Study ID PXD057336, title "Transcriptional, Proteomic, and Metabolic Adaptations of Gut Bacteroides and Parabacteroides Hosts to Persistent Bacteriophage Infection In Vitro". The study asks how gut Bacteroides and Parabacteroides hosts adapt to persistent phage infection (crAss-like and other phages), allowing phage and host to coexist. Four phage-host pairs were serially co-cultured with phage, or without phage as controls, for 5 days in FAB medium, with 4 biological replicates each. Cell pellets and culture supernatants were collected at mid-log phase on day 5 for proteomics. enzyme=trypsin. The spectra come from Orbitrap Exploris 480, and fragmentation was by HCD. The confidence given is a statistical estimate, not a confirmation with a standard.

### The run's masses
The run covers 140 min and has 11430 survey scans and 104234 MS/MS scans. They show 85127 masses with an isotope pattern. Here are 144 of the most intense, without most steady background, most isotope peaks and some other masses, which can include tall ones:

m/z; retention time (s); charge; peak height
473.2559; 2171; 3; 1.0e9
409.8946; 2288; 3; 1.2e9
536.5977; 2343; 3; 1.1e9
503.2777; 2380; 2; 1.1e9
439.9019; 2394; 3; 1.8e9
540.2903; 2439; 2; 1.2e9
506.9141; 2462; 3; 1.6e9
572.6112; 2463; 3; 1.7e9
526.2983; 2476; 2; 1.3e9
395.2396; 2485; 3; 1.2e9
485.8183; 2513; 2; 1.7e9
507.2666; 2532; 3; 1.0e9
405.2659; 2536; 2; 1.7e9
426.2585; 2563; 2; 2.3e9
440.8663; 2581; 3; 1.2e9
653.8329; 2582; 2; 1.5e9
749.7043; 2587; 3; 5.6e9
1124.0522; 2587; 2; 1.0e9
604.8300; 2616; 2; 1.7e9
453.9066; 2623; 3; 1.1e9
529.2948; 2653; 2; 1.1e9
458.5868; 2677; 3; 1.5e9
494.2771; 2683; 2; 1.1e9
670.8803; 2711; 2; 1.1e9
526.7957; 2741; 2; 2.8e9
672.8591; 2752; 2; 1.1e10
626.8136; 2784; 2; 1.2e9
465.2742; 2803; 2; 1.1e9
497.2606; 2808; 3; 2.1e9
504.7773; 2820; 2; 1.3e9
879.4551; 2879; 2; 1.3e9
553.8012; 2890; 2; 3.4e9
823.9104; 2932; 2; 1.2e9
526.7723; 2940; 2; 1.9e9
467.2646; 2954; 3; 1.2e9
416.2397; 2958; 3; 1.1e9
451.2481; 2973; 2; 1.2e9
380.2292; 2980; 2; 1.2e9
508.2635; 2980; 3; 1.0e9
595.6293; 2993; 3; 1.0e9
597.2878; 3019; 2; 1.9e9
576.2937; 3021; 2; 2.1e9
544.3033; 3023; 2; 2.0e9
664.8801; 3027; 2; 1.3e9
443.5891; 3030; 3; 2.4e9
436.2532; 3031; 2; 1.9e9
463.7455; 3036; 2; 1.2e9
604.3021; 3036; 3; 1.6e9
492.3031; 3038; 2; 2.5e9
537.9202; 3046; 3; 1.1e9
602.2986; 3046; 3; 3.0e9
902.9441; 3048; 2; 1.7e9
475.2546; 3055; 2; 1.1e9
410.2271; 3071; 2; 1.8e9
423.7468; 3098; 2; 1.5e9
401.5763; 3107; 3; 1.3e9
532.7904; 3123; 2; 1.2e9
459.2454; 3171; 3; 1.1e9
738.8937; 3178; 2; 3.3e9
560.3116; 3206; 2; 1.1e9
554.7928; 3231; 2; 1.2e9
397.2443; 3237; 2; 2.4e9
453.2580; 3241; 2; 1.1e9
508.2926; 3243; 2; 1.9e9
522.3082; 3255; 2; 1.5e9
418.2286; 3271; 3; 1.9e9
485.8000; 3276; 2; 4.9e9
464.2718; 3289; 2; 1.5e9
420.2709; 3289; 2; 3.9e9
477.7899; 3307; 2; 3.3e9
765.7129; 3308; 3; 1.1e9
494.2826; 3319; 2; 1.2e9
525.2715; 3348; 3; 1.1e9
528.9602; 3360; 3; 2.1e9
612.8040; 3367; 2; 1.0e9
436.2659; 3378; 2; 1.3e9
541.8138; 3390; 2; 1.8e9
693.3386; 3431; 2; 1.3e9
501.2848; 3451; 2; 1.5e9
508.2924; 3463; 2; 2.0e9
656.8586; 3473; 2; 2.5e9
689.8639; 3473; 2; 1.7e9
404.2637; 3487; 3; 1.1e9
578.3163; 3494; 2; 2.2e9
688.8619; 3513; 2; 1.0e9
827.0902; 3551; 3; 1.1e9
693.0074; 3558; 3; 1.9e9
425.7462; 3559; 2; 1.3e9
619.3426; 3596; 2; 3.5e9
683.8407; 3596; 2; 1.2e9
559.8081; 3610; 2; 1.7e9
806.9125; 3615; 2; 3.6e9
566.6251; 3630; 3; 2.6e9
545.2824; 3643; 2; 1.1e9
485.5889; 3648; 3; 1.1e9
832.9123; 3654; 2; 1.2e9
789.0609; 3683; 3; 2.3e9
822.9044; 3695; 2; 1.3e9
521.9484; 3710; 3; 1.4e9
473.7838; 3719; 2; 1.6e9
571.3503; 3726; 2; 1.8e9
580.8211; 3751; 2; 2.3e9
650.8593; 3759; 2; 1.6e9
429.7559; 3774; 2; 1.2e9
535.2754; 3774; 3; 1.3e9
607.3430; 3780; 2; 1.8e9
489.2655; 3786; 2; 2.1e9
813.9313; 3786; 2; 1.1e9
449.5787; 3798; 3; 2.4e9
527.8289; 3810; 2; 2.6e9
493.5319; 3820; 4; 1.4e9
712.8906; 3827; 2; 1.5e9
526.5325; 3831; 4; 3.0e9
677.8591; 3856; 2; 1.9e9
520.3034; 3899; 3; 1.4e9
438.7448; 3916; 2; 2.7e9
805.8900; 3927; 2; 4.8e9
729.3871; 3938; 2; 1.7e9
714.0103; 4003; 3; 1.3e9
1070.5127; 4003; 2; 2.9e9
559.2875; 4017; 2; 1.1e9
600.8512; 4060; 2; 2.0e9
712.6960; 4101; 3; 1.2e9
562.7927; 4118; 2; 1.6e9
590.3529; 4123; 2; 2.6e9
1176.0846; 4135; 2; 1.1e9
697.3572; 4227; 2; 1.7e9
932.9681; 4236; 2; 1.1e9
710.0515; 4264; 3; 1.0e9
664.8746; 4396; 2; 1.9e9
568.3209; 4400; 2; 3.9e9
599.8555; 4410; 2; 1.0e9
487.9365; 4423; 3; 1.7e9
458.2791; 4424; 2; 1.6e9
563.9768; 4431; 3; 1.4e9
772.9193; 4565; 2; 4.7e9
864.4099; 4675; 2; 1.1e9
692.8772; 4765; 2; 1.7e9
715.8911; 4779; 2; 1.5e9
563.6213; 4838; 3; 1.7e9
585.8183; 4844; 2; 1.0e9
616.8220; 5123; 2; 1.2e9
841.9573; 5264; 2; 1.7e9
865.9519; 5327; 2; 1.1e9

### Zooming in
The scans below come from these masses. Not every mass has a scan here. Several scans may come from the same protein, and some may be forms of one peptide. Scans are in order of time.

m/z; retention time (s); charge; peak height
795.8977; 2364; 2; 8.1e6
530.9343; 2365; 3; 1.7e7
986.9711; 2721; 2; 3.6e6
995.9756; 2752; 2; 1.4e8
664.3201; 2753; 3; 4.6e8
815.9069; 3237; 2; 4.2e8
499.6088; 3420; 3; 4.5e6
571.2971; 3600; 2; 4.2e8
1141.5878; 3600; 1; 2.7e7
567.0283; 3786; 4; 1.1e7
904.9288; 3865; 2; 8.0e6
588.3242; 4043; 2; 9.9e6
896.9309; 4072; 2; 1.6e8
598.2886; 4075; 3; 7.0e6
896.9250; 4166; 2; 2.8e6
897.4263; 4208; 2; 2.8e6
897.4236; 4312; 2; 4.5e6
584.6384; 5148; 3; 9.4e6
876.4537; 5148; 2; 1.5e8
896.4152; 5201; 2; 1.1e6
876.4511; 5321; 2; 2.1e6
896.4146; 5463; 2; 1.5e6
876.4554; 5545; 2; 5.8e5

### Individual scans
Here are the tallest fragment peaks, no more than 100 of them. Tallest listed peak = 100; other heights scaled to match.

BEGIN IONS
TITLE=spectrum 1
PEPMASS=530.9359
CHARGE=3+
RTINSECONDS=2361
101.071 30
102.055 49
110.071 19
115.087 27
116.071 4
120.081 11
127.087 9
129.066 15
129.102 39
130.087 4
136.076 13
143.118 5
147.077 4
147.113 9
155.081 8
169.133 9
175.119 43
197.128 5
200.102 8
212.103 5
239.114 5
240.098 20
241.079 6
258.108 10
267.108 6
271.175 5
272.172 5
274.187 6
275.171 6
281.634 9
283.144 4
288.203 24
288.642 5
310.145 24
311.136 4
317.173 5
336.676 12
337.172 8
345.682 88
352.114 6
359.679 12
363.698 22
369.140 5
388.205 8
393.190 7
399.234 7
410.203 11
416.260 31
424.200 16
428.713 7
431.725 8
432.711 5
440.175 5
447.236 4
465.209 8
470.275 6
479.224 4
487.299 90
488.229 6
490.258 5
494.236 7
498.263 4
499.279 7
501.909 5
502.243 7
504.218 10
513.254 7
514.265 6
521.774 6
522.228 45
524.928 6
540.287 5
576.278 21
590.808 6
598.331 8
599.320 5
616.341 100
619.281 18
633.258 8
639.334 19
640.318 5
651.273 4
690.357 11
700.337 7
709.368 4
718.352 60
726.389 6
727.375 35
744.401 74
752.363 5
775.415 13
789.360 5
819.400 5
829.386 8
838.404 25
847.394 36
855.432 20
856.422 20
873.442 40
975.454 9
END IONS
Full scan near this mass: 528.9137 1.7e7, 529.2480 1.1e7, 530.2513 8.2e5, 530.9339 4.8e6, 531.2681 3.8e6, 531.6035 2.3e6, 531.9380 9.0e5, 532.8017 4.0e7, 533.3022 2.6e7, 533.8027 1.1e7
Ions assigned:
| m/z | ion |
|---|---|
| 175.12 | y1 +R |
| 288.20 | y2 +I |
| 416.26 | y3 +Q |
| 487.30 | y4 +A |
| 616.34 | y5 +E |
| 744.40 | y6 +Q |
| 873.44 | y7 +E |
| 155.08 | b2 +GP |
| 393.19 | b4 +TH |
| 522.23 | b5 +E |
| 619.28 | b6 +P |
| 310.15 | b6++ |
| 718.35 | b7 +V |
| 359.68 | b7++ |
| 847.39 | b8 +E |
| 424.20 | b8++ |
| 975.45 | b9 +Q |
| 488.23 | b9++ |
| 271.18 | y2-NH3 |
| 399.23 | y3-NH3 |
| 470.28 | y4-NH3 |
| 598.33 | y5-H2O |
| 599.32 | y5-NH3 |
| 726.39 | y6-H2O |
| 727.38 | y6-NH3 |
| 363.70 | y6-H2O++ |
| 855.43 | y7-H2O |
| 856.42 | y7-NH3 |
| 428.71 | y7-NH3++ |
| 504.22 | b5-H2O |
| 700.34 | b7-H2O |
| 829.39 | b8-H2O |
| 479.22 | b9-H2O++ |
| 127.09 | a2 |
| 494.24 | a5 |
| 690.36 | a7 |
| 819.40 | a8 |
| 524.93 | parent-H2O+++ |
| 169.13 | int PV-CO |
| 197.13 | int PV |
| 200.10 | int AQ |
| 239.11 | int TH |
| 240.10 | int EQ-H2O |
| 258.11 | int EQ |
| 267.11 | int HE |
| 465.21 | int PTHE |
| 101.07 | immonium Q |
| 102.06 | immonium E |
| 110.07 | immonium H |
Candidates, best first:
* GPTHEPVEQEAQIR	0.99

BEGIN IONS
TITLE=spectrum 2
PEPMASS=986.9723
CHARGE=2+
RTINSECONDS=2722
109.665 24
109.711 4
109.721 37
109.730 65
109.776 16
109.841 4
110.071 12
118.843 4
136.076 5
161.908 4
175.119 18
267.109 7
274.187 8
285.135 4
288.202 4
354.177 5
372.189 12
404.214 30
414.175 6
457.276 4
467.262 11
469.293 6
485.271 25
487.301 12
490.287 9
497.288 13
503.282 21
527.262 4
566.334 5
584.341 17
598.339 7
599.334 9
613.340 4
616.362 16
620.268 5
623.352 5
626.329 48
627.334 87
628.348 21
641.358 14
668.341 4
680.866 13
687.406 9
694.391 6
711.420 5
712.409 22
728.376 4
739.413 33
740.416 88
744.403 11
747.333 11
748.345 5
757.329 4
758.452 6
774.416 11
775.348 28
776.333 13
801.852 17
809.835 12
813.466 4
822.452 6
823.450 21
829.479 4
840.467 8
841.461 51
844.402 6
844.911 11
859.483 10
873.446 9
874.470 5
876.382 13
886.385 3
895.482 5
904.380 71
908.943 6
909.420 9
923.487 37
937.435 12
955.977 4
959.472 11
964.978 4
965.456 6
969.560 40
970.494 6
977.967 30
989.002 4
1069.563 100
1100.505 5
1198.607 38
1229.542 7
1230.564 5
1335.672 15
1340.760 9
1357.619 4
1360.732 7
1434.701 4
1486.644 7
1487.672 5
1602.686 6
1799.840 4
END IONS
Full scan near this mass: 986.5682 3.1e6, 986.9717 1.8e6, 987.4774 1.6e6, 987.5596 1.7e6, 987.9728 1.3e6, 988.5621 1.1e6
Ions assigned:
| m/z | ion |
|---|---|
| 175.12 | y1 +R |
| 288.20 | y2 +I |
| 487.30 | y4 +AQ |
| 744.40 | y6 +QE |
| 873.45 | y7 +E |
| 1069.56 | y9 +PV |
| 1198.61 | y10 +E |
| 1335.67 | y11 +H |
| 668.34 | y11++ |
| 844.40 | y15++ |
| 908.94 | y16++ +E |
| 937.44 | y17++ +G |
| 775.35 | b8 |
| 904.38 | b9 +E |
| 1100.51 | b11 +PV |
| 1229.54 | b12 +E |
| 1357.62 | b13 +Q |
| 1486.64 | b14 +E |
| 598.34 | y5-H2O |
| 1799.84 | y16-NH3 |
| 620.27 | b7-H2O |
| 757.33 | b8-H2O |
| 886.39 | b9-H2O |
| 876.38 | a9 |
| 977.97 | parent-H2O++ |
| 110.07 | immonium H |
| 844.91 | y15++ isotope |
Candidates, best first:
* VGED(-h2o)GPTHEPVEQEAQIR	0.50
* VGEDGPT(-h2o)HEPVEQEAQIR	0.35
* none of these	0.15

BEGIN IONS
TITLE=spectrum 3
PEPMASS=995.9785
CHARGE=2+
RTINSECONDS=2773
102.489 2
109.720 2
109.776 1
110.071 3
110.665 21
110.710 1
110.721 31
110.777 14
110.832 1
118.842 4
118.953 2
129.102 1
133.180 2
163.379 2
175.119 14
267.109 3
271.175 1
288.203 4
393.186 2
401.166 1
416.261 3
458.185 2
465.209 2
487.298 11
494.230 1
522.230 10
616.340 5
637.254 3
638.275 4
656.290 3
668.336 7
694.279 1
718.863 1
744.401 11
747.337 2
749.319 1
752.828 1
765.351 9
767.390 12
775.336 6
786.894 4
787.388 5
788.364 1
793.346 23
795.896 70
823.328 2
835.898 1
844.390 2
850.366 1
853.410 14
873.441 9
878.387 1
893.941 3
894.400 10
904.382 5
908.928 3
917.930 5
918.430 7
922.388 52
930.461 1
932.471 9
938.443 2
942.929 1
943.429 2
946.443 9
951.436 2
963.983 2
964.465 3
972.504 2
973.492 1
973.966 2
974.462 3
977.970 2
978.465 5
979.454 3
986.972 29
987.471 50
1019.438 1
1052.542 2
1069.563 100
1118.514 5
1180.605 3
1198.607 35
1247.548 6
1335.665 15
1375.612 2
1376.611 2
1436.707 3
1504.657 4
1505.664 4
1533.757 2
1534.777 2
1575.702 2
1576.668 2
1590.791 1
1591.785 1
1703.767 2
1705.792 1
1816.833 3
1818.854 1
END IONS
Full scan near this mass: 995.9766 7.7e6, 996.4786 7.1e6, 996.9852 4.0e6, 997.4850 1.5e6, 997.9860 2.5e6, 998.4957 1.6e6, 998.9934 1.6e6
Relative to scan 1, the neutral mass is about 400.16 Da heavier. Shared peaks include that scan's y1, y2, y3, y4, y5, y6 and y7. Shifted by that mass: scan 1's b4 to 793.35 (b8 here), b5 to 922.39 (b9 here), b6 to 1019.44 (b10 here), b7 to 1118.51 (b11 here), b8 to 1247.55 (b12 here).
Ions assigned:
| m/z | ion |
|---|---|
| 175.12 | y1 +R |
| 288.20 | y2 +I |
| 416.26 | y3 +Q |
| 487.30 | y4 +A |
| 616.34 | y5 +E |
| 744.40 | y6 +Q |
| 873.44 | y7 +E |
| 972.50 | y8 +V |
| 1069.56 | y9 +P |
| 1198.61 | y10 +E |
| 1335.67 | y11 +H |
| 668.34 | y11++ |
| 1436.71 | y12 +T |
| 718.86 | y12++ |
| 1533.76 | y13 +P |
| 767.39 | y13++ |
| 1590.79 | y14 +G |
| 795.90 | y14++ |
| 1705.79 | y15 +D |
| 853.41 | y15++ |
| 917.93 | y16++ +E |
| 946.44 | y17++ +G |
| 401.17 | b4 |
| 458.19 | b5 +G |
| 656.29 | b7 +PT |
| 793.35 | b8 +H |
| 922.39 | b9 +E |
| 1019.44 | b10 +P |
| 1118.51 | b11 +V |
| 1247.55 | b12 +E |
| 1375.61 | b13 +Q |
| 1504.66 | b14 +E |
| 752.83 | b14++ |
| 1575.70 | b15 +A |
| 1703.77 | b16 +Q |
| 1816.83 | b17 +I |
| 908.93 | b17++ |
| 271.18 | y2-NH3 |
| 1052.54 | y9-NH3 |
| 1180.61 | y10-H2O |
| 786.89 | y14-H2O++ |
| 787.39 | y14-NH3++ |
| 638.28 | b7-H2O |
| 775.34 | b8-H2O |
| 904.38 | b9-H2O |
| 129.10 | a2 |
| 765.35 | a8 |
| 894.40 | a9 |
| 986.97 | parent-H2O++ |
| 987.47 | parent-NH3++ |
| 267.11 | int HE |
| 393.19 | int GPTH |
| 465.21 | int PTHE |
| 110.07 | immonium H |
| 918.43 | y16++ isotope |
| 1376.61 | b13 isotope |
| 1505.66 | b14 isotope |
| 1591.79 | y14 isotope |
Candidates, best first:
* VGEDGPTHEPVEQEAQIR	0.99

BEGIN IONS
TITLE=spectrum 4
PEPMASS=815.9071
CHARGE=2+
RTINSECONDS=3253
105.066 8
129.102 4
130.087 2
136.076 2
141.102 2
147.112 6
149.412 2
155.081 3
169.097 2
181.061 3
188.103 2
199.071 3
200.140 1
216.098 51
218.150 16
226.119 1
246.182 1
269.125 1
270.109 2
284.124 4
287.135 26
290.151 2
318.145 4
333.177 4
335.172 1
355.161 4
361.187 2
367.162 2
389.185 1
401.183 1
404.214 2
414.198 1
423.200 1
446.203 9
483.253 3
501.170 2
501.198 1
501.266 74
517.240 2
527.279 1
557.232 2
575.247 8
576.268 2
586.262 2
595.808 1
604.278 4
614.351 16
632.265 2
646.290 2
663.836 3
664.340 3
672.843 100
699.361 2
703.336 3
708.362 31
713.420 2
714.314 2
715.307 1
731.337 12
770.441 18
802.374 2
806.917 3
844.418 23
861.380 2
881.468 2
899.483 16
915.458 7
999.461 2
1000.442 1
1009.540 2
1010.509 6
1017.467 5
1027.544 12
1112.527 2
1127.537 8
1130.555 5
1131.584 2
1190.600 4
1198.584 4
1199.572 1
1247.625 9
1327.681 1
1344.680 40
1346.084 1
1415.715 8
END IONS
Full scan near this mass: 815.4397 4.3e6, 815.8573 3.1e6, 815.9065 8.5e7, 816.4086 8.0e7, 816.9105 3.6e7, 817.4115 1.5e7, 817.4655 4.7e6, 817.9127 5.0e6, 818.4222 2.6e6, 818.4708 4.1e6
Ions assigned:
| m/z | ion |
|---|---|
| 147.11 | y1 +K |
| 218.15 | y2 +A |
| 333.18 | y3 +D |
| 404.21 | y4 +A |
| 501.27 | y5 +P |
| 614.35 | y6 +I |
| 713.42 | y7 +V |
| 770.44 | y8 +G |
| 899.48 | y9 +E |
| 1027.54 | y10 +Q |
| 1190.60 | y11 +Y |
| 595.81 | y11++ |
| 1247.63 | y12 +G |
| 1344.68 | y13 +P |
| 672.84 | y13++ |
| 1415.72 | y14 +A |
| 708.36 | y14++ |
| 216.10 | b2 +SQ |
| 287.14 | b3 +A |
| 604.28 | b6 +PGY |
| 861.38 | b8 +QE |
| 1017.47 | b10 +GV |
| 1130.56 | b11 +I |
| 129.10 | y1-H2O |
| 130.09 | y1-NH3 |
| 200.14 | y2-H2O |
| 483.25 | y5-H2O |
| 881.47 | y9-H2O |
| 1009.54 | y10-H2O |
| 1010.51 | y10-NH3 |
| 663.84 | y13-H2O++ |
| 699.36 | y14-H2O++ |
| 199.07 | b2-NH3 |
| 269.13 | b3-H2O |
| 270.11 | b3-NH3 |
| 367.16 | b4-NH3 |
| 423.20 | b5-H2O |
| 586.26 | b6-H2O |
| 714.31 | b7-H2O |
| 715.31 | b7-NH3 |
| 999.46 | b10-H2O |
| 1000.44 | b10-NH3 |
| 1112.53 | b11-H2O |
| 188.10 | a2 |
| 141.10 | int AP-CO |
| 155.08 | int PG |
| 169.10 | int AP |
| 226.12 | int APG |
| 284.12 | int PAD |
| 318.15 | int PGY |
| 355.16 | int PADA |
| 414.20 | int QEGV |
| 446.20 | int PGYQ |
| 575.25 | int PGYQE |
| 632.27 | int PGYQEG |
| 136.08 | immonium Y |
| 664.34 | y13-H2O++ isotope |
Candidates, best first:
* SQAPGYQEGVIPADAK	0.99

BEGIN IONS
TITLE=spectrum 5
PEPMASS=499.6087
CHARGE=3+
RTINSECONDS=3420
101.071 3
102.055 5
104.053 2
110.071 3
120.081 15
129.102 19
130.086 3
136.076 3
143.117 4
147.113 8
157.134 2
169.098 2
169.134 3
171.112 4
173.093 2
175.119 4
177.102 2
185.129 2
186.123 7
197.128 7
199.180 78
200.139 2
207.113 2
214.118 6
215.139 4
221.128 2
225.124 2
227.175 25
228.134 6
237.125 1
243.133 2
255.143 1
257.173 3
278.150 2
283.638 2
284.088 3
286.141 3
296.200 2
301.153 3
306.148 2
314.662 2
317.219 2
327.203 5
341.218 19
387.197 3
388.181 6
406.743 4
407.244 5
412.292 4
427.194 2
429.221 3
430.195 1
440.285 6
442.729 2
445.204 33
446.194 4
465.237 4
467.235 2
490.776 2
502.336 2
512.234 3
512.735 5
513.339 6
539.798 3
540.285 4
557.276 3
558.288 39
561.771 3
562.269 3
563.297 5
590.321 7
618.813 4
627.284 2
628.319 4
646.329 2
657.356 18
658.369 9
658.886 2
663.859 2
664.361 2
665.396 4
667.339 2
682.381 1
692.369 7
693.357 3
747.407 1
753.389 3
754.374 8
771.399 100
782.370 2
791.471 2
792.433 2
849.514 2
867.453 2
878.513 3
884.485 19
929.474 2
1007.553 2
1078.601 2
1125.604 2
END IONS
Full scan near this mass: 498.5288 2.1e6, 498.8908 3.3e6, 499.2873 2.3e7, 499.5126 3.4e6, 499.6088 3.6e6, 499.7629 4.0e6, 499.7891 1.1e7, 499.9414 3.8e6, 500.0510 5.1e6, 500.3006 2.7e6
Ions assigned:
| m/z | ion |
|---|---|
| 147.11 | y1 +K |
| 502.34 | y4 +KQV |
| 665.40 | y5 +Y |
| 878.51 | y7 +NV |
| 1007.55 | y8 +E |
| 1078.60 | y9 +A |
| 539.80 | y9++ |
| 590.32 | y10++ +T |
| 663.86 | y11++ +F |
| 692.37 | y12++ +G |
| 171.11 | b2 +LG |
| 129.10 | y1-H2O |
| 130.09 | y1-NH3 |
| 667.34 | b12-NH3++ |
| 143.12 | a2 |
| 101.07 | immonium Q |
| 102.06 | immonium E |
| 120.08 | immonium F |
| 136.08 | immonium Y |
| 664.36 | y11++ isotope |
Candidates, best first:
* LGFTAENVYKQVK	0.90
Another precursor seems to contribute: SRGQQAIEPVHVMQGVMK/4 at m/z 499.51, with b4 429.22, b5 557.28, b6 628.32, y8 929.47

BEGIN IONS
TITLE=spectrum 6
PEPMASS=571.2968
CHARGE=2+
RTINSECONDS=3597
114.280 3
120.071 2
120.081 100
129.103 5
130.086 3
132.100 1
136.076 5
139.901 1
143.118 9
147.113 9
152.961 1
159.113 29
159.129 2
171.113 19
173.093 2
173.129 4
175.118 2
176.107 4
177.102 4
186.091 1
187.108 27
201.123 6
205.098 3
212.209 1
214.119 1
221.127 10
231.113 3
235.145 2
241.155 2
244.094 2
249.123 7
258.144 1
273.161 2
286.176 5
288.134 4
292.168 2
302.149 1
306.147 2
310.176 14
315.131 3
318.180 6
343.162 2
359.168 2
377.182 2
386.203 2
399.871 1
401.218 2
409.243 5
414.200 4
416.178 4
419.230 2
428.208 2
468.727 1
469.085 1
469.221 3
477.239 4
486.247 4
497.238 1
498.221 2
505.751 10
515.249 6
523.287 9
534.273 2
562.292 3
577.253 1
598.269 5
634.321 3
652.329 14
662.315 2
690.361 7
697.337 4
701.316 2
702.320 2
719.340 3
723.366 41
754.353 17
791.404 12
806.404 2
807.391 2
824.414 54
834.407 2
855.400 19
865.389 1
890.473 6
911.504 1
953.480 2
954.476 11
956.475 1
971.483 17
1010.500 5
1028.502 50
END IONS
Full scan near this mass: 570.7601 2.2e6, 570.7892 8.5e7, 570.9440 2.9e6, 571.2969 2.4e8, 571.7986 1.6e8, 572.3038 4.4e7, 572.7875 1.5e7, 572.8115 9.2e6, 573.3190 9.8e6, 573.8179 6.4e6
Against scan 5, this peptide measures about 355.23 Da lighter. Recurring here: that scan's b2 and y1. Moved by the same mass, divided by the ion's charge: that scan's y5 to 310.18 (y2 here), y7 to 523.29 (y4 here), y8 to 652.33 (y5 here), y9 to 723.37 (y6 here), y11++ to 486.25 (y8++ here).
Ions assigned:
| m/z | ion |
|---|---|
| 147.11 | y1 +K |
| 310.18 | y2 +Y |
| 409.24 | y3 +V |
| 523.29 | y4 +N |
| 652.33 | y5 +E |
| 723.37 | y6 +A |
| 824.41 | y7 +T |
| 971.48 | y8 +F |
| 486.25 | y8++ |
| 1028.50 | y9 +G |
| 171.11 | b2 +LG |
| 318.18 | b3 +F |
| 419.23 | b4 +T |
| 129.10 | y1-H2O |
| 130.09 | y1-NH3 |
| 634.32 | y5-H2O |
| 806.40 | y7-H2O |
| 807.39 | y7-NH3 |
| 953.48 | y8-H2O |
| 477.24 | y8-H2O++ |
| 1010.50 | y9-H2O |
| 505.75 | y9-H2O++ |
| 401.22 | b4-H2O |
| 143.12 | a2 |
| 562.29 | parent-H2O++ |
| 173.09 | int TA |
| 177.10 | int GF-CO |
| 205.10 | int GF |
| 214.12 | int NV |
| 221.13 | int FT-CO |
| 231.11 | int FT-H2O |
| 244.09 | int EN |
| 249.12 | int FT |
| 288.13 | int GFT-H2O |
| 306.15 | int GFT |
| 315.13 | int AEN |
| 343.16 | int ENV |
| 377.18 | int NVY |
| 414.20 | int AENV |
| 416.18 | int TAEN |
| 120.08 | immonium F |
| 136.08 | immonium Y |
Candidates, best first:
* LGFTAENVYK	0.99
Another precursor seems to contribute: SVVTGVEM(ox)FR/2 at m/z 570.79, with y1 175.12, b2 187.11, b3 286.18, y3 469.22, y4 598.27, y5 697.34, y6 754.35, y7 855.40, y8 954.48

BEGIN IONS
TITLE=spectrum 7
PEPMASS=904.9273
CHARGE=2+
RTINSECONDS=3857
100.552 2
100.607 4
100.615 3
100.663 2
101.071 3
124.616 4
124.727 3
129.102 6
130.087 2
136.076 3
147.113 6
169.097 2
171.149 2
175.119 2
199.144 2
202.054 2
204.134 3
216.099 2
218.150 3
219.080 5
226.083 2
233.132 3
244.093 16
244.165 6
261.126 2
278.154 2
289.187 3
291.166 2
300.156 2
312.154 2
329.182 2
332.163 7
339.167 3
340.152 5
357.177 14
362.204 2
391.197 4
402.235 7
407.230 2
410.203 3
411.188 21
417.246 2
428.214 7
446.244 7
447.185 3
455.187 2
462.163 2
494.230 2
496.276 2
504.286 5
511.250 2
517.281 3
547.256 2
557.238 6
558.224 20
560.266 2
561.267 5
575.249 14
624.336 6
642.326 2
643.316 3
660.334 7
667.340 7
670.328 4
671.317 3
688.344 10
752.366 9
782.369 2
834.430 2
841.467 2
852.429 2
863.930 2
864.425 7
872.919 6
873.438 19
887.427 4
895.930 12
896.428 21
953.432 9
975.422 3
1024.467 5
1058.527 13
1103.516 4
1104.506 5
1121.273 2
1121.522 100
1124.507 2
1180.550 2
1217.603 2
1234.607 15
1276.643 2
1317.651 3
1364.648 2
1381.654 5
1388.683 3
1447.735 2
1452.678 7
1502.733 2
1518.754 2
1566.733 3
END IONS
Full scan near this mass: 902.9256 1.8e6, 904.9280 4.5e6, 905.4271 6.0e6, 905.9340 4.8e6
Ions assigned:
| m/z | ion |
|---|---|
| 147.11 | y1 +K |
| 218.15 | y2 +A |
| 289.19 | y3 +A |
| 417.25 | y4 +Q |
| 667.34 | y6 +YS |
| 782.37 | y7 +D |
| 953.43 | y9 +GN |
| 1024.47 | y10 +A |
| 1121.52 | y11 +P |
| 561.27 | y11++ |
| 1234.61 | y12 +L |
| 1452.68 | y14 +AM(ox) |
| 244.09 | b2 +QD |
| 357.18 | b3 +I |
| 428.21 | b4 +A |
| 575.25 | b5 +M(ox) |
| 129.10 | y1-H2O |
| 130.09 | y1-NH3 |
| 1103.52 | y11-H2O |
| 1317.65 | y13-CH4SO |
| 1388.68 | y14-CH4SO |
| 226.08 | b2-H2O |
| 339.17 | b3-H2O |
| 340.15 | b3-NH3 |
| 410.20 | b4-H2O |
| 411.19 | b4-NH3 |
| 511.25 | b5-CH4SO |
| 557.24 | b5-H2O |
| 558.22 | b5-NH3 |
| 624.34 | b6-CH4SO |
| 670.33 | b6-H2O |
| 1124.51 | b11-H2O |
| 101.07 | a1 |
| 216.10 | a2 |
| 329.18 | a3 |
| 547.26 | a5 |
| 895.93 | parent-H2O++ |
| 169.10 | int PA |
| 219.08 | int AM(ox) |
| 233.13 | int M(ox)L-CO |
| 261.13 | int M(ox)L |
| 332.16 | int IAM(ox) |
| 455.19 | int PAGND |
| 136.08 | immonium Y |
| 896.43 | parent-H2O++ isotope |
Candidates, best first:
* QDIAM(ox)LPAGNDYSQAAK	0.99
Another precursor seems to contribute: ALDSFSGKDQMIAPAMK/2 at m/z 905.45, with y2 278.15, b3 300.16, y4 446.24, y5 517.28, y12 1276.64, b13 1364.65

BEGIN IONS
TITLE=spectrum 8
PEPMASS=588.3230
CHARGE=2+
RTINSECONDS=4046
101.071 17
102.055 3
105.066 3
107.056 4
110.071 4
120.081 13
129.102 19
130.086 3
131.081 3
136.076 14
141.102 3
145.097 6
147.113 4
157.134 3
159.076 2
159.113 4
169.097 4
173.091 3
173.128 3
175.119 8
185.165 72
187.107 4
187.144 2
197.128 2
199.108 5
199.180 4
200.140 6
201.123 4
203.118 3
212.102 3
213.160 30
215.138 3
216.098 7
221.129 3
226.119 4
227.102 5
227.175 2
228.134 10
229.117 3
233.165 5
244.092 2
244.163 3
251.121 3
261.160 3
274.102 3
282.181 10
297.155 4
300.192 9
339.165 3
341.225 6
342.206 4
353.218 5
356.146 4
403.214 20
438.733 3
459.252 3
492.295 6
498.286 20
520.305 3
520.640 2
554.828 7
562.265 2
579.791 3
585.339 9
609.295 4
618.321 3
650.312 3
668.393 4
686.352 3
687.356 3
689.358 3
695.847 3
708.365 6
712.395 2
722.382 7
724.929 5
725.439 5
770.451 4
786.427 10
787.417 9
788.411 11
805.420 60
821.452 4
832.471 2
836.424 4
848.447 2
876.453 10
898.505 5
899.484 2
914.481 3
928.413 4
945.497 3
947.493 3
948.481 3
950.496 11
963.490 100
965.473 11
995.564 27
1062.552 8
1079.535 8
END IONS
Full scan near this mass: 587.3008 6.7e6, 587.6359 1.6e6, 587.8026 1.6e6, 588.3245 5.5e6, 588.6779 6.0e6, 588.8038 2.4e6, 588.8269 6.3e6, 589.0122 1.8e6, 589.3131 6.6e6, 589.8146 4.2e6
Ions assigned:
| m/z | ion |
|---|---|
| 175.12 | y1 +R |
| 492.30 | y4 +GLF |
| 708.37 | y6 +SE |
| 805.42 | y7 +P |
| 403.21 | y7++ |
| 876.45 | y8 +A |
| 438.73 | y8++ |
| 963.49 | y9 +S |
| 1062.55 | y10 +V |
| 213.16 | b2 +IV |
| 300.19 | b3 +S |
| 787.42 | y7-H2O |
| 282.18 | b3-H2O |
| 353.22 | b4-H2O |
| 185.17 | a2 |
| 131.08 | int SA-CO |
| 141.10 | int AP-CO |
| 159.08 | int SA |
| 159.11 | int VS-CO |
| 169.10 | int AP |
| 187.11 | int VS |
| 233.17 | int LF-CO |
| 261.16 | int LF |
| 274.10 | int SEG |
| 102.06 | immonium E |
| 120.08 | immonium F |
Candidates, best first:
* IVSAPSEGLFR	0.99
Another precursor seems to contribute: LVEFALENSR/2 at m/z 589.32, with y5 618.32, y6 689.36, y7 836.42, y8 965.47

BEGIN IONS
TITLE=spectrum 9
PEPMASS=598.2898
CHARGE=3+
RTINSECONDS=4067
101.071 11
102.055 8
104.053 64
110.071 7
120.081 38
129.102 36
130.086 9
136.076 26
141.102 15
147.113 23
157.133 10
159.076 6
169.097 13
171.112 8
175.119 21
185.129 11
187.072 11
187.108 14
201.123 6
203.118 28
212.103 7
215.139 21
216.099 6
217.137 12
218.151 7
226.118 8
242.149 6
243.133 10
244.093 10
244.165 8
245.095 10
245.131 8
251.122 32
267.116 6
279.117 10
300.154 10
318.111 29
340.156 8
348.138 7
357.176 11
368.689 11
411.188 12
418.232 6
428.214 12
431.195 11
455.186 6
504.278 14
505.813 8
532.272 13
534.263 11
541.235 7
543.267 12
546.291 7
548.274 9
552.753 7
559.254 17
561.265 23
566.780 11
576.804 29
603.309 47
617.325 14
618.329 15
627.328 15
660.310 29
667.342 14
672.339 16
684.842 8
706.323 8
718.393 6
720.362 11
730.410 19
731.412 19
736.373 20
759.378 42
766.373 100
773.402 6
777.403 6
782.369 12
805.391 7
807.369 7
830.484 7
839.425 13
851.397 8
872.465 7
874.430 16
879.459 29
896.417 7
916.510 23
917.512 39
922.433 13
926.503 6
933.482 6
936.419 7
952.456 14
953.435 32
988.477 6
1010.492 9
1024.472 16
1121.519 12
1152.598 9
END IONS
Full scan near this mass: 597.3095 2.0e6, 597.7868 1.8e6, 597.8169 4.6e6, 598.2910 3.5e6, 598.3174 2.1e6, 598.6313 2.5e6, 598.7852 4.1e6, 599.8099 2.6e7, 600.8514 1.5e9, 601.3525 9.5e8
Against scan 7, this peptide measures about 15.99 Da lighter. Shared peaks include scan 7's y1, y2, y6, y7, y9, y10, y11 and y11++. Moved by the same mass: scan 7's b5 to 559.25.
Ions assigned:
| m/z | ion |
|---|---|
| 147.11 | y1 +K |
| 218.15 | y2 +A |
| 504.28 | y5 +SQA |
| 667.34 | y6 +Y |
| 782.37 | y7 +D |
| 896.42 | y8 +N |
| 953.44 | y9 +G |
| 1024.47 | y10 +A |
| 1121.52 | y11 +P |
| 561.27 | y11++ |
| 244.09 | b2 +QD |
| 357.18 | b3 +I |
| 428.21 | b4 +A |
| 559.25 | b5 +M |
| 672.34 | b6 +L |
| 129.10 | y1-H2O |
| 130.09 | y1-NH3 |
| 201.12 | y2-NH3 |
| 552.75 | y11-NH3++ |
| 411.19 | b4-NH3 |
| 101.07 | a1 |
| 216.10 | a2 |
| 226.12 | int PAG |
| 300.15 | int DIA |
| 455.19 | int PAGND |
| 104.05 | immonium M |
| 136.08 | immonium Y |
Candidates, best first:
* QDIAMLPAGNDYSQAAK	0.99
Another precursor seems to contribute: ADMLYAEIDR/2 at m/z 598.78, with y1 175.12, b2 187.07, b3 318.11, b4 431.20, y4 532.27, y5 603.31, y6 766.37, y7 879.46, y8 1010.49

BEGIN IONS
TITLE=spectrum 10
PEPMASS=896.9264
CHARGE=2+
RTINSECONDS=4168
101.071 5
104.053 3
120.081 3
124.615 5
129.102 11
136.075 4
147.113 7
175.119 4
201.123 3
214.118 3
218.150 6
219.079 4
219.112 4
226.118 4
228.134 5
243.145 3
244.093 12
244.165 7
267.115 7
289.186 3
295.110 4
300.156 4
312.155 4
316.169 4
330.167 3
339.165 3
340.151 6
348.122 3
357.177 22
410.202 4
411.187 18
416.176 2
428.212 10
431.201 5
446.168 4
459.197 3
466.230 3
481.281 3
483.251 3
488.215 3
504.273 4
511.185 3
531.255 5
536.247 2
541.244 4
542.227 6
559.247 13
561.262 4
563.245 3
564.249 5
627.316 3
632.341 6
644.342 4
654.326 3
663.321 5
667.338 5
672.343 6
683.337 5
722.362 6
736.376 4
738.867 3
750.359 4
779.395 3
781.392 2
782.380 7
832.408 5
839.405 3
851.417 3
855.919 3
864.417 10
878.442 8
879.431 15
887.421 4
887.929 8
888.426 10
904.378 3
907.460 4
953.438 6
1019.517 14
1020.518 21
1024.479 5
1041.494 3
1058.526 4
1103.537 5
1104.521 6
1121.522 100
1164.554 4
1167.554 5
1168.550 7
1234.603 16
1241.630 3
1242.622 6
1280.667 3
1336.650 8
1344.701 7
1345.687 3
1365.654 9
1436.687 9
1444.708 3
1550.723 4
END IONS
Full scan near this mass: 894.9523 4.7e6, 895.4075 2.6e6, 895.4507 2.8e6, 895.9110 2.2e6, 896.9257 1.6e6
The same neutral mass as scan 9, at another charge, but 2 min later. Recurring here: scan 9's y2, y5, y6, y7, y9, y10, y11 and y11++.
Ions assigned:
| m/z | ion |
|---|---|
| 147.11 | y1 +K |
| 218.15 | y2 +A |
| 289.19 | y3 +A |
| 504.27 | y5 +SQ |
| 667.34 | y6 +Y |
| 782.38 | y7 +D |
| 953.44 | y9 +GN |
| 1024.48 | y10 +A |
| 1121.52 | y11 +P |
| 561.26 | y11++ |
| 1234.60 | y12 +L |
| 1365.65 | y13 +M |
| 683.34 | y13++ |
| 1436.69 | y14 +A |
| 244.09 | b2 +QD |
| 357.18 | b3 +I |
| 428.21 | b4 +A |
| 559.25 | b5 +M |
| 672.34 | b6 +L |
| 129.10 | y1-H2O |
| 201.12 | y2-NH3 |
| 339.17 | b3-H2O |
| 340.15 | b3-NH3 |
| 410.20 | b4-H2O |
| 411.19 | b4-NH3 |
| 541.24 | b5-H2O |
| 542.23 | b5-NH3 |
| 654.33 | b6-H2O |
| 879.43 | b9-H2O |
| 101.07 | a1 |
| 531.26 | a5 |
| 644.34 | a6 |
| 887.93 | parent-H2O++ |
| 888.43 | parent-NH3++ |
| 226.12 | int PAG |
| 300.16 | int DIA |
| 316.17 | int IAM |
| 104.05 | immonium M |
| 136.08 | immonium Y |
Candidates, best first:
* QDIAMLPAGNDYSQAAK	0.99

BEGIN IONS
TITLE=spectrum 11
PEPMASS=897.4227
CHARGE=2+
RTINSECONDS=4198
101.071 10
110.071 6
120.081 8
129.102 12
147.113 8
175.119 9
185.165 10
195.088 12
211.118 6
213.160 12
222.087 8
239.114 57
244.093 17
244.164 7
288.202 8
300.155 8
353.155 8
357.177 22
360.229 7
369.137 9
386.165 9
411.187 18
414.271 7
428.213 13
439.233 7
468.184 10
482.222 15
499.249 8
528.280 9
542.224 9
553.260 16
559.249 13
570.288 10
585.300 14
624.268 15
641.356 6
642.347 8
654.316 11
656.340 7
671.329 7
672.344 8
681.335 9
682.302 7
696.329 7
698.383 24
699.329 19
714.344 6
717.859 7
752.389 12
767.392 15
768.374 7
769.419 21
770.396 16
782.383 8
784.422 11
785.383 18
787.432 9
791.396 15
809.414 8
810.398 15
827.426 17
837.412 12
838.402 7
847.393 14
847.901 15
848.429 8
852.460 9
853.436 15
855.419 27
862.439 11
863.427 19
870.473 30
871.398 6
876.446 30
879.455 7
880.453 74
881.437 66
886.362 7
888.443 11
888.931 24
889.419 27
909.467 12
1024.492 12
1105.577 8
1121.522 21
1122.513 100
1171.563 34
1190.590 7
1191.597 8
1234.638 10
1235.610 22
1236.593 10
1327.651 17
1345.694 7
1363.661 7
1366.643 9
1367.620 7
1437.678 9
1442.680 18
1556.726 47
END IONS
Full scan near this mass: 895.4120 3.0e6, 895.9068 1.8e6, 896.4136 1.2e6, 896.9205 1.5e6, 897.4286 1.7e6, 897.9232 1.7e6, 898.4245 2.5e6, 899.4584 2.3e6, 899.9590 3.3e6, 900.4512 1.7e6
Against scan 9, this peptide measures about 0.98 Da heavier. The peaks in common include scan 9's b2, b3, b4, b5, b6, y1 and y7. Moved by the same mass: scan 9's y11 to 1122.51.
Ions assigned:
| m/z | ion |
|---|---|
| 147.11 | y1 +K |
| 782.38 | y7 |
| 1122.51 | y11 |
| 1235.61 | y12 +L |
| 1366.64 | y13 +M |
| 1437.68 | y14 +A |
| 244.09 | b2 +QD |
| 357.18 | b3 +I |
| 428.21 | b4 +A |
| 559.25 | b5 +M |
| 672.34 | b6 +L |
| 129.10 | y1-H2O |
| 411.19 | b4-NH3 |
| 542.22 | b5-NH3 |
| 654.32 | b6-H2O |
| 879.46 | b9-H2O |
| 101.07 | a1 |
| 888.93 | parent-NH3++ |
Candidates, best first:
* QDIAMLPAGN(deam)DYSQAAK	0.70
* none of these	0.30

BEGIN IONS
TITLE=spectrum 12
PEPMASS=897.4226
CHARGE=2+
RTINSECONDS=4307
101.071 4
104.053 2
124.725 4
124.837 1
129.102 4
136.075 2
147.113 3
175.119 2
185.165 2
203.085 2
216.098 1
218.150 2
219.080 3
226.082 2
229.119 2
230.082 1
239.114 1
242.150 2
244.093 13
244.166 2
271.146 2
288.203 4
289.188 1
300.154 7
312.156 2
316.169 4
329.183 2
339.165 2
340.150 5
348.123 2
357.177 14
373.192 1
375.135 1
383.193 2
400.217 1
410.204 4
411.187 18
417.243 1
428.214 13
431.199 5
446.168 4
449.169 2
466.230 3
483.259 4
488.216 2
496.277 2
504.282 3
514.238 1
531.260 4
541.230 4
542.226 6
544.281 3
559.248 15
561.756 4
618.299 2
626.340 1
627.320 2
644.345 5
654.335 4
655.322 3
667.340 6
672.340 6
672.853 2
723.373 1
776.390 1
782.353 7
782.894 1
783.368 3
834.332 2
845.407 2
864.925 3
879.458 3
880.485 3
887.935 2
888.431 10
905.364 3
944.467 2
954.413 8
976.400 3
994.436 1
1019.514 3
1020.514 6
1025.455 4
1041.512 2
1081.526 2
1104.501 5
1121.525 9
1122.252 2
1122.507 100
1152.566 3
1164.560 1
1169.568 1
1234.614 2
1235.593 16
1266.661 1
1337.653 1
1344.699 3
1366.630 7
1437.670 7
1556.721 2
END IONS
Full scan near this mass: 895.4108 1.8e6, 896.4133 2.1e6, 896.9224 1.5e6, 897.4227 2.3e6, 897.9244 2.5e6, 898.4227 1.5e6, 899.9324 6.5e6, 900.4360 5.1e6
Against scan 9, this peptide measures about 0.98 Da heavier. Recurring here: that scan's b2, b3, b4, b6, y1, y2, y5 and y6. Shifted by that mass, divided by the ion's charge: scan 9's y9 to 954.41, y10 to 1025.46, y11 to 1122.51, y11++ to 561.76.
Ions assigned:
| m/z | ion |
|---|---|
| 147.11 | y1 +K |
| 218.15 | y2 +A |
| 289.19 | y3 +A |
| 417.24 | y4 +Q |
| 504.28 | y5 +S |
| 667.34 | y6 +Y |
| 954.41 | y9 +GN(deam)D |
| 1025.46 | y10 +A |
| 1122.51 | y11 +P |
| 561.76 | y11++ |
| 1235.59 | y12 +L |
| 618.30 | y12++ |
| 1366.63 | y13 +M |
| 1437.67 | y14 +A |
| 244.09 | b2 +QD |
| 357.18 | b3 +I |
| 428.21 | b4 +A |
| 672.34 | b6 +ML |
| 129.10 | y1-H2O |
| 400.22 | y4-NH3 |
| 1104.50 | y11-H2O |
| 226.08 | b2-H2O |
| 339.17 | b3-H2O |
| 340.15 | b3-NH3 |
| 410.20 | b4-H2O |
| 411.19 | b4-NH3 |
| 542.23 | b5-NH3 |
| 654.34 | b6-H2O |
| 101.07 | a1 |
| 216.10 | a2 |
| 329.18 | a3 |
| 644.35 | a6 |
| 203.09 | int AM |
| 229.12 | int DI |
| 300.15 | int DIA |
| 316.17 | int IAM |
| 431.20 | int DIAM |
| 104.05 | immonium M |
| 136.08 | immonium Y |
Candidates, best first:
* QDIAMLPAGN(deam)DYSQAAK	0.95

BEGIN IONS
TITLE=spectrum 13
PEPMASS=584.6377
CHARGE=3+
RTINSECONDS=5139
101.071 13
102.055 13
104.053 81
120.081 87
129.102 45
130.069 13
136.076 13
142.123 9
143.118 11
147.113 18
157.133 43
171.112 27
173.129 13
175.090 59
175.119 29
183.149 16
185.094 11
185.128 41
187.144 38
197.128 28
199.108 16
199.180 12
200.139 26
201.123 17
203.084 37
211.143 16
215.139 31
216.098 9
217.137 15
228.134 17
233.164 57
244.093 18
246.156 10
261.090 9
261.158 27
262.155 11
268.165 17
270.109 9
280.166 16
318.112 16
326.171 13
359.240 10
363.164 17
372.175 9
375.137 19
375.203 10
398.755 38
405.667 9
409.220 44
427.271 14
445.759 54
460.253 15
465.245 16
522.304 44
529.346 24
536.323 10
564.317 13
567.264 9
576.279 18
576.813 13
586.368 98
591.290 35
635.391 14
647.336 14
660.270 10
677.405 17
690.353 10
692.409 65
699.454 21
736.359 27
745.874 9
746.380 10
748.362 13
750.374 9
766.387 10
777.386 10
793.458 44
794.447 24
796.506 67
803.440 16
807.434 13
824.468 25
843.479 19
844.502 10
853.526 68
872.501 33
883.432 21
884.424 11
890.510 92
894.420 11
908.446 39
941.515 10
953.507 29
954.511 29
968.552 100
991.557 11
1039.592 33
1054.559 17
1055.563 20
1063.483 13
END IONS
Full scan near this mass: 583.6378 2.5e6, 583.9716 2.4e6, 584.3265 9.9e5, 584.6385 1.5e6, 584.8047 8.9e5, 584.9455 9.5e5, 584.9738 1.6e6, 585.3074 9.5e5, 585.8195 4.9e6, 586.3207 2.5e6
Ions assigned:
| m/z | ion |
|---|---|
| 175.12 | y1 +R |
| 409.22 | y3 +FS |
| 522.30 | y4 +I |
| 635.39 | y5 +L |
| 692.41 | y6 +G |
| 793.46 | y7 +T |
| 890.51 | y8 +P |
| 445.76 | y8++ |
| 991.56 | y9 +T |
| 185.13 | b2 +LA |
| 872.50 | y8-H2O |
| 157.13 | a2 |
| 102.06 | immonium E |
| 104.05 | immonium M |
| 120.08 | immonium F |
Candidates, best first:
* LAMENTTTPTGLIFSR	0.99
Another precursor seems to contribute: ITEFLVNFGK/2 at m/z 584.32, with y1 147.11, b2 215.14, y4 465.25, y5 564.32, y7 824.47, y8 953.51, y9 1054.56

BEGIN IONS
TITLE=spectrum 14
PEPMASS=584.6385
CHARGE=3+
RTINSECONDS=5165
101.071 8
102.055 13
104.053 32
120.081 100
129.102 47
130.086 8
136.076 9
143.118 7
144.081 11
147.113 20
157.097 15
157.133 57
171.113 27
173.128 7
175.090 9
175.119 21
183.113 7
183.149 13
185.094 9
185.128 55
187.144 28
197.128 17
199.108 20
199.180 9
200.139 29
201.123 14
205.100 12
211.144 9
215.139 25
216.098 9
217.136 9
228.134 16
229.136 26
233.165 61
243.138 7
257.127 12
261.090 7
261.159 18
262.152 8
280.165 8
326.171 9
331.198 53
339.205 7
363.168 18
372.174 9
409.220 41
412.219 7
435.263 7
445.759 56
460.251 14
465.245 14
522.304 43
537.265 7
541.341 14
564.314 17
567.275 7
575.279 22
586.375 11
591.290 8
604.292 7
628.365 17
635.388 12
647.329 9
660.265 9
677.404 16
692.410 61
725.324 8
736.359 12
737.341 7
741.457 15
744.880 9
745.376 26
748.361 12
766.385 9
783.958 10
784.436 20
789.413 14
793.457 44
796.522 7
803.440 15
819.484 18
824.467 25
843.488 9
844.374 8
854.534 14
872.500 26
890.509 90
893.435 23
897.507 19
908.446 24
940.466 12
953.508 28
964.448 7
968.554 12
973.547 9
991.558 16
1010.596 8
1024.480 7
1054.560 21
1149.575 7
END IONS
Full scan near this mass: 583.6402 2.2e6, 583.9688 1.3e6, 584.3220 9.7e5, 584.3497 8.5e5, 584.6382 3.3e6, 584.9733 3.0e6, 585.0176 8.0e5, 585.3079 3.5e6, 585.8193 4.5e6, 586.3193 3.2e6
The same precursor as scan 13 and at about the same time. Shared peaks include scan 13's y3, y4, y5, y6, y7, y8, y8++ and y9.
Ions assigned:
| m/z | ion |
|---|---|
| 175.12 | y1 +R |
| 262.15 | y2 +S |
| 409.22 | y3 +F |
| 522.30 | y4 +I |
| 635.39 | y5 +L |
| 692.41 | y6 +G |
| 793.46 | y7 +T |
| 890.51 | y8 +P |
| 445.76 | y8++ |
| 991.56 | y9 +T |
| 185.13 | b2 +LA |
| 872.50 | y8-H2O |
| 973.55 | y9-H2O |
| 157.13 | a2 |
| 102.06 | immonium E |
| 104.05 | immonium M |
| 120.08 | immonium F |
Candidates, best first:
* LAMENTTTPTGLIFSR	0.99
Another precursor seems to contribute: IADELNKIILSPIPSK/3 at m/z 584.35, with y1 147.11, y3 331.20, y6 628.37, y8 854.53, b8 897.51, b9 1010.60

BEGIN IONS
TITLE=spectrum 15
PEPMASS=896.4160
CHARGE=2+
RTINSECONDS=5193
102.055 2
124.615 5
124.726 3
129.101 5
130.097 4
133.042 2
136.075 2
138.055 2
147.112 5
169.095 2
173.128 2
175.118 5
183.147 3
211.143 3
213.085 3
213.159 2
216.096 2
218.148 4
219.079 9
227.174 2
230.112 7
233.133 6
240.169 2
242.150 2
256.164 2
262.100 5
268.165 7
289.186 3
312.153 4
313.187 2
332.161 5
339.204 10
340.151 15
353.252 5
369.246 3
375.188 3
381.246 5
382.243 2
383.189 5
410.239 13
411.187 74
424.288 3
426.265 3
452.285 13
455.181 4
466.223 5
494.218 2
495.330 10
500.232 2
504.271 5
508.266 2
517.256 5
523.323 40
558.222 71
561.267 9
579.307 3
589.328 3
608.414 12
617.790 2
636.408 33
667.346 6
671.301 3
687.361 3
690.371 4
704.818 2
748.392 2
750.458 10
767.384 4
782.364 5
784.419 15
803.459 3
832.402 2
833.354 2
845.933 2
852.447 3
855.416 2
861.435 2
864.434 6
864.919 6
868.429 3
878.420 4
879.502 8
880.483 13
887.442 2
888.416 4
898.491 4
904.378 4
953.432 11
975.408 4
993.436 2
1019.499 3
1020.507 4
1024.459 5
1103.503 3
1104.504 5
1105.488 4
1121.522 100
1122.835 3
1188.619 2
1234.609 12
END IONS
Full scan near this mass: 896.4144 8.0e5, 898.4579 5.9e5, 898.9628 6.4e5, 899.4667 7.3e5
Against scan 7, the neutral mass is about 17.02 Da lighter. Recurring here: that scan's y3, y6, y7, y9, y10, y11, y11++ and y12. Moved by the same mass: that scan's b3 to 340.15, b4 to 411.19, b5 to 558.22.
Ions assigned:
| m/z | ion |
|---|---|
| 147.11 | y1 +K |
| 218.15 | y2 +A |
| 289.19 | y3 +A |
| 504.27 | y5 +SQ |
| 667.35 | y6 +Y |
| 782.36 | y7 +D |
| 953.43 | y9 +GN |
| 1024.46 | y10 +A |
| 1121.52 | y11 +P |
| 561.27 | y11++ |
| 1234.61 | y12 +L |
| 340.15 | b3 +(pyro)-QDI |
| 411.19 | b4 +A |
| 558.22 | b5 +M(ox) |
| 671.30 | b6 +L |
| 129.10 | y1-H2O |
| 1103.50 | y11-H2O |
| 1104.50 | y11-NH3 |
| 832.40 | y16-NH3++ |
| 878.42 | b9-H2O |
| 993.44 | b10-NH3 |
| 312.15 | a3 |
| 383.19 | a4 |
| 169.10 | int PA |
| 183.15 | int LP-CO |
| 211.14 | int LP |
| 216.10 | int SQ |
| 219.08 | int AM(ox) |
| 332.16 | int IAM(ox) |
| 339.20 | int LPAG |
| 136.08 | immonium Y |
Candidates, best first:
* (pyro)-QDIAM(ox)LPAGNDYSQAAK	0.99

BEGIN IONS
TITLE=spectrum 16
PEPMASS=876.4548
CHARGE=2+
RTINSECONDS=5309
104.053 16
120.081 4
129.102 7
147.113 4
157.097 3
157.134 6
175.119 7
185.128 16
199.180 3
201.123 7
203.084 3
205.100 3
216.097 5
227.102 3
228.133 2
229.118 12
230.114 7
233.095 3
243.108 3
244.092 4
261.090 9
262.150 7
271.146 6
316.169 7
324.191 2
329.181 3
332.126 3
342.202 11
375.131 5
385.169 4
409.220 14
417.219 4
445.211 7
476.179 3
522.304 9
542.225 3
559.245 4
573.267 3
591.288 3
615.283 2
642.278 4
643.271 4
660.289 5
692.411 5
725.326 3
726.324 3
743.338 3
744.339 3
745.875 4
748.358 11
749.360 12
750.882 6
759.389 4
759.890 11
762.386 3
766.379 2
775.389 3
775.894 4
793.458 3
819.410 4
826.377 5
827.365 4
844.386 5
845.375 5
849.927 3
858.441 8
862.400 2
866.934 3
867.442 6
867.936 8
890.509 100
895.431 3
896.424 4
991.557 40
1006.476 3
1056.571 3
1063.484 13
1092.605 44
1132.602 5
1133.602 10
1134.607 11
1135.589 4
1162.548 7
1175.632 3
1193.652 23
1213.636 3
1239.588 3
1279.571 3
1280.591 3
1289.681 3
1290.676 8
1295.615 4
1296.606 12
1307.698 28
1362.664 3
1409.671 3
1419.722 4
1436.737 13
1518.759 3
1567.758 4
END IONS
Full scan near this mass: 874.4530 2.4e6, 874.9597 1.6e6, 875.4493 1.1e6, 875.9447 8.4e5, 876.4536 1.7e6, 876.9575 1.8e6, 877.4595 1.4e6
The same neutral mass as scan 14, in a different charge state, but 2 min later. Shared peaks include that scan's y1, y2, y3, y4, y6, y7, y8 and y9.
Ions assigned:
| m/z | ion |
|---|---|
| 175.12 | y1 +R |
| 262.15 | y2 +S |
| 409.22 | y3 +F |
| 522.30 | y4 +I |
| 692.41 | y6 +GL |
| 793.46 | y7 +T |
| 890.51 | y8 +P |
| 991.56 | y9 +T |
| 1092.61 | y10 +T |
| 1193.65 | y11 +T |
| 1307.70 | y12 +N |
| 1436.74 | y13 +E |
| 185.13 | b2 +LA |
| 316.17 | b3 +M |
| 445.21 | b4 +E |
| 862.40 | b8 |
| 1175.63 | y11-H2O |
| 1289.68 | y12-H2O |
| 1290.68 | y12-NH3 |
| 1419.72 | y13-NH3 |
| 775.39 | y14-H2O++ |
| 542.23 | b5-NH3 |
| 643.27 | b6-NH3 |
| 743.34 | b7-H2O |
| 844.39 | b8-H2O |
| 845.38 | b8-NH3 |
| 157.13 | a2 |
| 417.22 | a4 |
| 867.44 | parent-H2O++ |
| 867.94 | parent-NH3++ |
| 203.08 | int AM |
| 216.10 | int NT |
| 233.10 | int ME-CO |
| 244.09 | int EN |
| 261.09 | int ME |
| 332.13 | int AME |
| 375.13 | int MEN |
| 476.18 | int MENT |
| 104.05 | immonium M |
| 120.08 | immonium F |
| 775.89 | y14-H2O++ isotope |
Candidates, best first:
* LAMENTTTPTGLIFSR	0.99

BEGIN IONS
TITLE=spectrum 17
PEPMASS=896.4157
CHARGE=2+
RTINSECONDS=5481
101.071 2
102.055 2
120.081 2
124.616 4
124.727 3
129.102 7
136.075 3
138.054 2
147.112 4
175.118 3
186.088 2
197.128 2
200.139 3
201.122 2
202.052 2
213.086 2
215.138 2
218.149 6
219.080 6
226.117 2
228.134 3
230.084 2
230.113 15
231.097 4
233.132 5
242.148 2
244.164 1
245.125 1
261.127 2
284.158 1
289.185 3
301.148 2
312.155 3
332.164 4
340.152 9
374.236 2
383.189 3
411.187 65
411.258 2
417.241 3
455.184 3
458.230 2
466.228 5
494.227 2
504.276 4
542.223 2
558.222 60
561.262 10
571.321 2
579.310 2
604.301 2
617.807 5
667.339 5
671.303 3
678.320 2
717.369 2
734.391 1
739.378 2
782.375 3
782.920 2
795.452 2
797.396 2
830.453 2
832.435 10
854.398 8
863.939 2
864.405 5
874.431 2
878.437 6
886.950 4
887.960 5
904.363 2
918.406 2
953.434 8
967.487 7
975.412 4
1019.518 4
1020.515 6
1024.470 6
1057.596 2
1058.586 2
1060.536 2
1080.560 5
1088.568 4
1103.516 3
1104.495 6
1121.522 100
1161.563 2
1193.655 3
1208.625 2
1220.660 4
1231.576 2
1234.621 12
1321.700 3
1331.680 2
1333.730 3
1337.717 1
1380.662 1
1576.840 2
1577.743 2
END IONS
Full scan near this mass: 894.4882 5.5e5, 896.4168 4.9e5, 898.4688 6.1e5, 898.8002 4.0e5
Same precursor as scan 15, but 5 min later. Shared peaks include scan 15's y5, y6, y7, y9, y10, y11, y11++ and y12.
Ions assigned:
| m/z | ion |
|---|---|
| 147.11 | y1 +K |
| 218.15 | y2 +A |
| 289.19 | y3 +A |
| 417.24 | y4 +Q |
| 504.28 | y5 +S |
| 667.34 | y6 +Y |
| 782.38 | y7 +D |
| 953.43 | y9 +GN |
| 1024.47 | y10 +A |
| 1121.52 | y11 +P |
| 561.26 | y11++ |
| 1234.62 | y12 +L |
| 617.81 | y12++ |
| 340.15 | b3 +(pyro)-QDI |
| 411.19 | b4 +A |
| 558.22 | b5 +M(ox) |
| 671.30 | b6 +L |
| 129.10 | y1-H2O |
| 200.14 | y2-H2O |
| 201.12 | y2-NH3 |
| 1103.52 | y11-H2O |
| 1104.50 | y11-NH3 |
| 494.23 | b5-CH4SO |
| 312.16 | a3 |
| 383.19 | a4 |
| 219.08 | int AM(ox) |
| 226.12 | int PAG |
| 233.13 | int M(ox)L-CO |
| 261.13 | int M(ox)L |
| 332.16 | int IAM(ox) |
| 101.07 | immonium Q |
| 136.08 | immonium Y |
Candidates, best first:
* (pyro)-QDIAM(ox)LPAGNDYSQAAK	0.99

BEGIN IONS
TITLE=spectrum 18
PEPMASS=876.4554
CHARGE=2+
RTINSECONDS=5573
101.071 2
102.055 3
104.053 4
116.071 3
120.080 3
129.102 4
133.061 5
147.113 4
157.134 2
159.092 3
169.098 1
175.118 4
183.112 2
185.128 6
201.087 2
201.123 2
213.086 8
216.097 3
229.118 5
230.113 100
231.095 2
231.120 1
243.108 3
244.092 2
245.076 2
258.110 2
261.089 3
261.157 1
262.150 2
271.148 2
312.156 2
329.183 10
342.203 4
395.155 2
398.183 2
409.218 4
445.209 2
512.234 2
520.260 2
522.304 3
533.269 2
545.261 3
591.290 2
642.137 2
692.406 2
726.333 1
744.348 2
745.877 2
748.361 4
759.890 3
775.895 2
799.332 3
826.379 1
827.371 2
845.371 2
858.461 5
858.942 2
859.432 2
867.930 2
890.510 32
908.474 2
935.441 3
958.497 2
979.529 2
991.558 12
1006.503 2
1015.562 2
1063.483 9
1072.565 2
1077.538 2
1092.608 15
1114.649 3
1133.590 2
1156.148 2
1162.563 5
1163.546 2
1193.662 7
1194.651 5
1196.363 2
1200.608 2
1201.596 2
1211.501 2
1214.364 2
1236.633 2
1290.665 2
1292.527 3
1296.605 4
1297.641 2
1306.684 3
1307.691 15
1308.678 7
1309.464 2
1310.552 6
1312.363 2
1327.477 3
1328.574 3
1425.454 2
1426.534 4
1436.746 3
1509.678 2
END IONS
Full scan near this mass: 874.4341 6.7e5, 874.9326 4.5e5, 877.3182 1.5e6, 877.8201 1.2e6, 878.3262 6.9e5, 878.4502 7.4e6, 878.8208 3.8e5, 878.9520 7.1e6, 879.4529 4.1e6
The same precursor as scan 16, but 4 min later. Shared peaks include that scan's y4, y6, y8, y9, y10, y11, y12 and y13.
Ions assigned:
| m/z | ion |
|---|---|
| 175.12 | y1 +R |
| 262.15 | y2 +S |
| 409.22 | y3 +F |
| 522.30 | y4 +I |
| 692.41 | y6 +GL |
| 890.51 | y8 +PT |
| 991.56 | y9 +T |
| 1092.61 | y10 +T |
| 1193.66 | y11 +T |
| 1307.69 | y12 +N |
| 1436.75 | y13 +E |
| 185.13 | b2 +LA |
| 445.21 | b4 +ME |
| 1290.67 | y12-NH3 |
| 845.37 | b8-NH3 |
| 157.13 | a2 |
| 867.93 | parent-NH3++ |
| 102.06 | immonium E |
| 104.05 | immonium M |
| 120.08 | immonium F |
Candidates, best first:
* LAMENTTTPTGLIFSR	0.99

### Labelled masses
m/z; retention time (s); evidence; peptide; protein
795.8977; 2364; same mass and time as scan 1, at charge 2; GPTHEPVEQEAQIR; transketolase (A0AB37M8F4)
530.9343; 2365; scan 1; GPTHEPVEQEAQIR; transketolase (A0AB37M8F4)
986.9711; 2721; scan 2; VGED(-h2o)GPTHEPVEQEAQIR (site uncertain); transketolase (A0AB37M8F4)
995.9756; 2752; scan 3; VGEDGPTHEPVEQEAQIR; transketolase (A0AB37M8F4)
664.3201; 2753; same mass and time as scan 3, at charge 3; VGEDGPTHEPVEQEAQIR; transketolase (A0AB37M8F4)
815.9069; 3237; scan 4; SQAPGYQEGVIPADAK; transketolase (A0AB37M8F4)
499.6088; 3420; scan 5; LGFTAENVYKQVK; transketolase (A0AB37M8F4)
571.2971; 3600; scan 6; LGFTAENVYK; transketolase (A0AB37M8F4)
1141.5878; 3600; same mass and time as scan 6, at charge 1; LGFTAENVYK; transketolase (A0AB37M8F4)
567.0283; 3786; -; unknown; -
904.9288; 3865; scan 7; QDIAM(ox)LPAGNDYSQAAK; transketolase (A0AB37M8F4)
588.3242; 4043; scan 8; IVSAPSEGLFR; transketolase (A0AB37M8F4)
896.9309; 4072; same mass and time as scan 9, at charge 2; QDIAMLPAGNDYSQAAK; transketolase (A0AB37M8F4)
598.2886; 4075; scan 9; QDIAMLPAGNDYSQAAK; transketolase (A0AB37M8F4)
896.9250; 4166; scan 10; QDIAMLPAGNDYSQAAK; transketolase (A0AB37M8F4)
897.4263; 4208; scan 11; QDIAMLPAGN(deam)DYSQAAK (uncertain); transketolase (A0AB37M8F4), if the peptide is right
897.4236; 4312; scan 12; QDIAMLPAGN(deam)DYSQAAK; transketolase (A0AB37M8F4)
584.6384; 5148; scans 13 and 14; LAMENTTTPTGLIFSR; transketolase (A0AB37M8F4)
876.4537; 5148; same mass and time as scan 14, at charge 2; LAMENTTTPTGLIFSR; transketolase (A0AB37M8F4)
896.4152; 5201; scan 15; (pyro)-QDIAM(ox)LPAGNDYSQAAK; transketolase (A0AB37M8F4)
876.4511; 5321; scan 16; LAMENTTTPTGLIFSR; transketolase (A0AB37M8F4)
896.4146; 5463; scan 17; (pyro)-QDIAM(ox)LPAGNDYSQAAK; transketolase (A0AB37M8F4)
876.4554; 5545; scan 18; LAMENTTTPTGLIFSR; transketolase (A0AB37M8F4)

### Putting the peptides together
- Scans 1, 2, 3, 4, 5, 6, 7, 8, 9, 10, 12, 13, 14, 15, 16, 17 and 18: 8 peptides of transketolase (DWZ32_19470, A0AB37M8F4, Bacteroides intestinalis). These scans cover residues 465-482, 513-545, 587-613 and 654-666 of its 669 residues. Scan 11 may belong here too.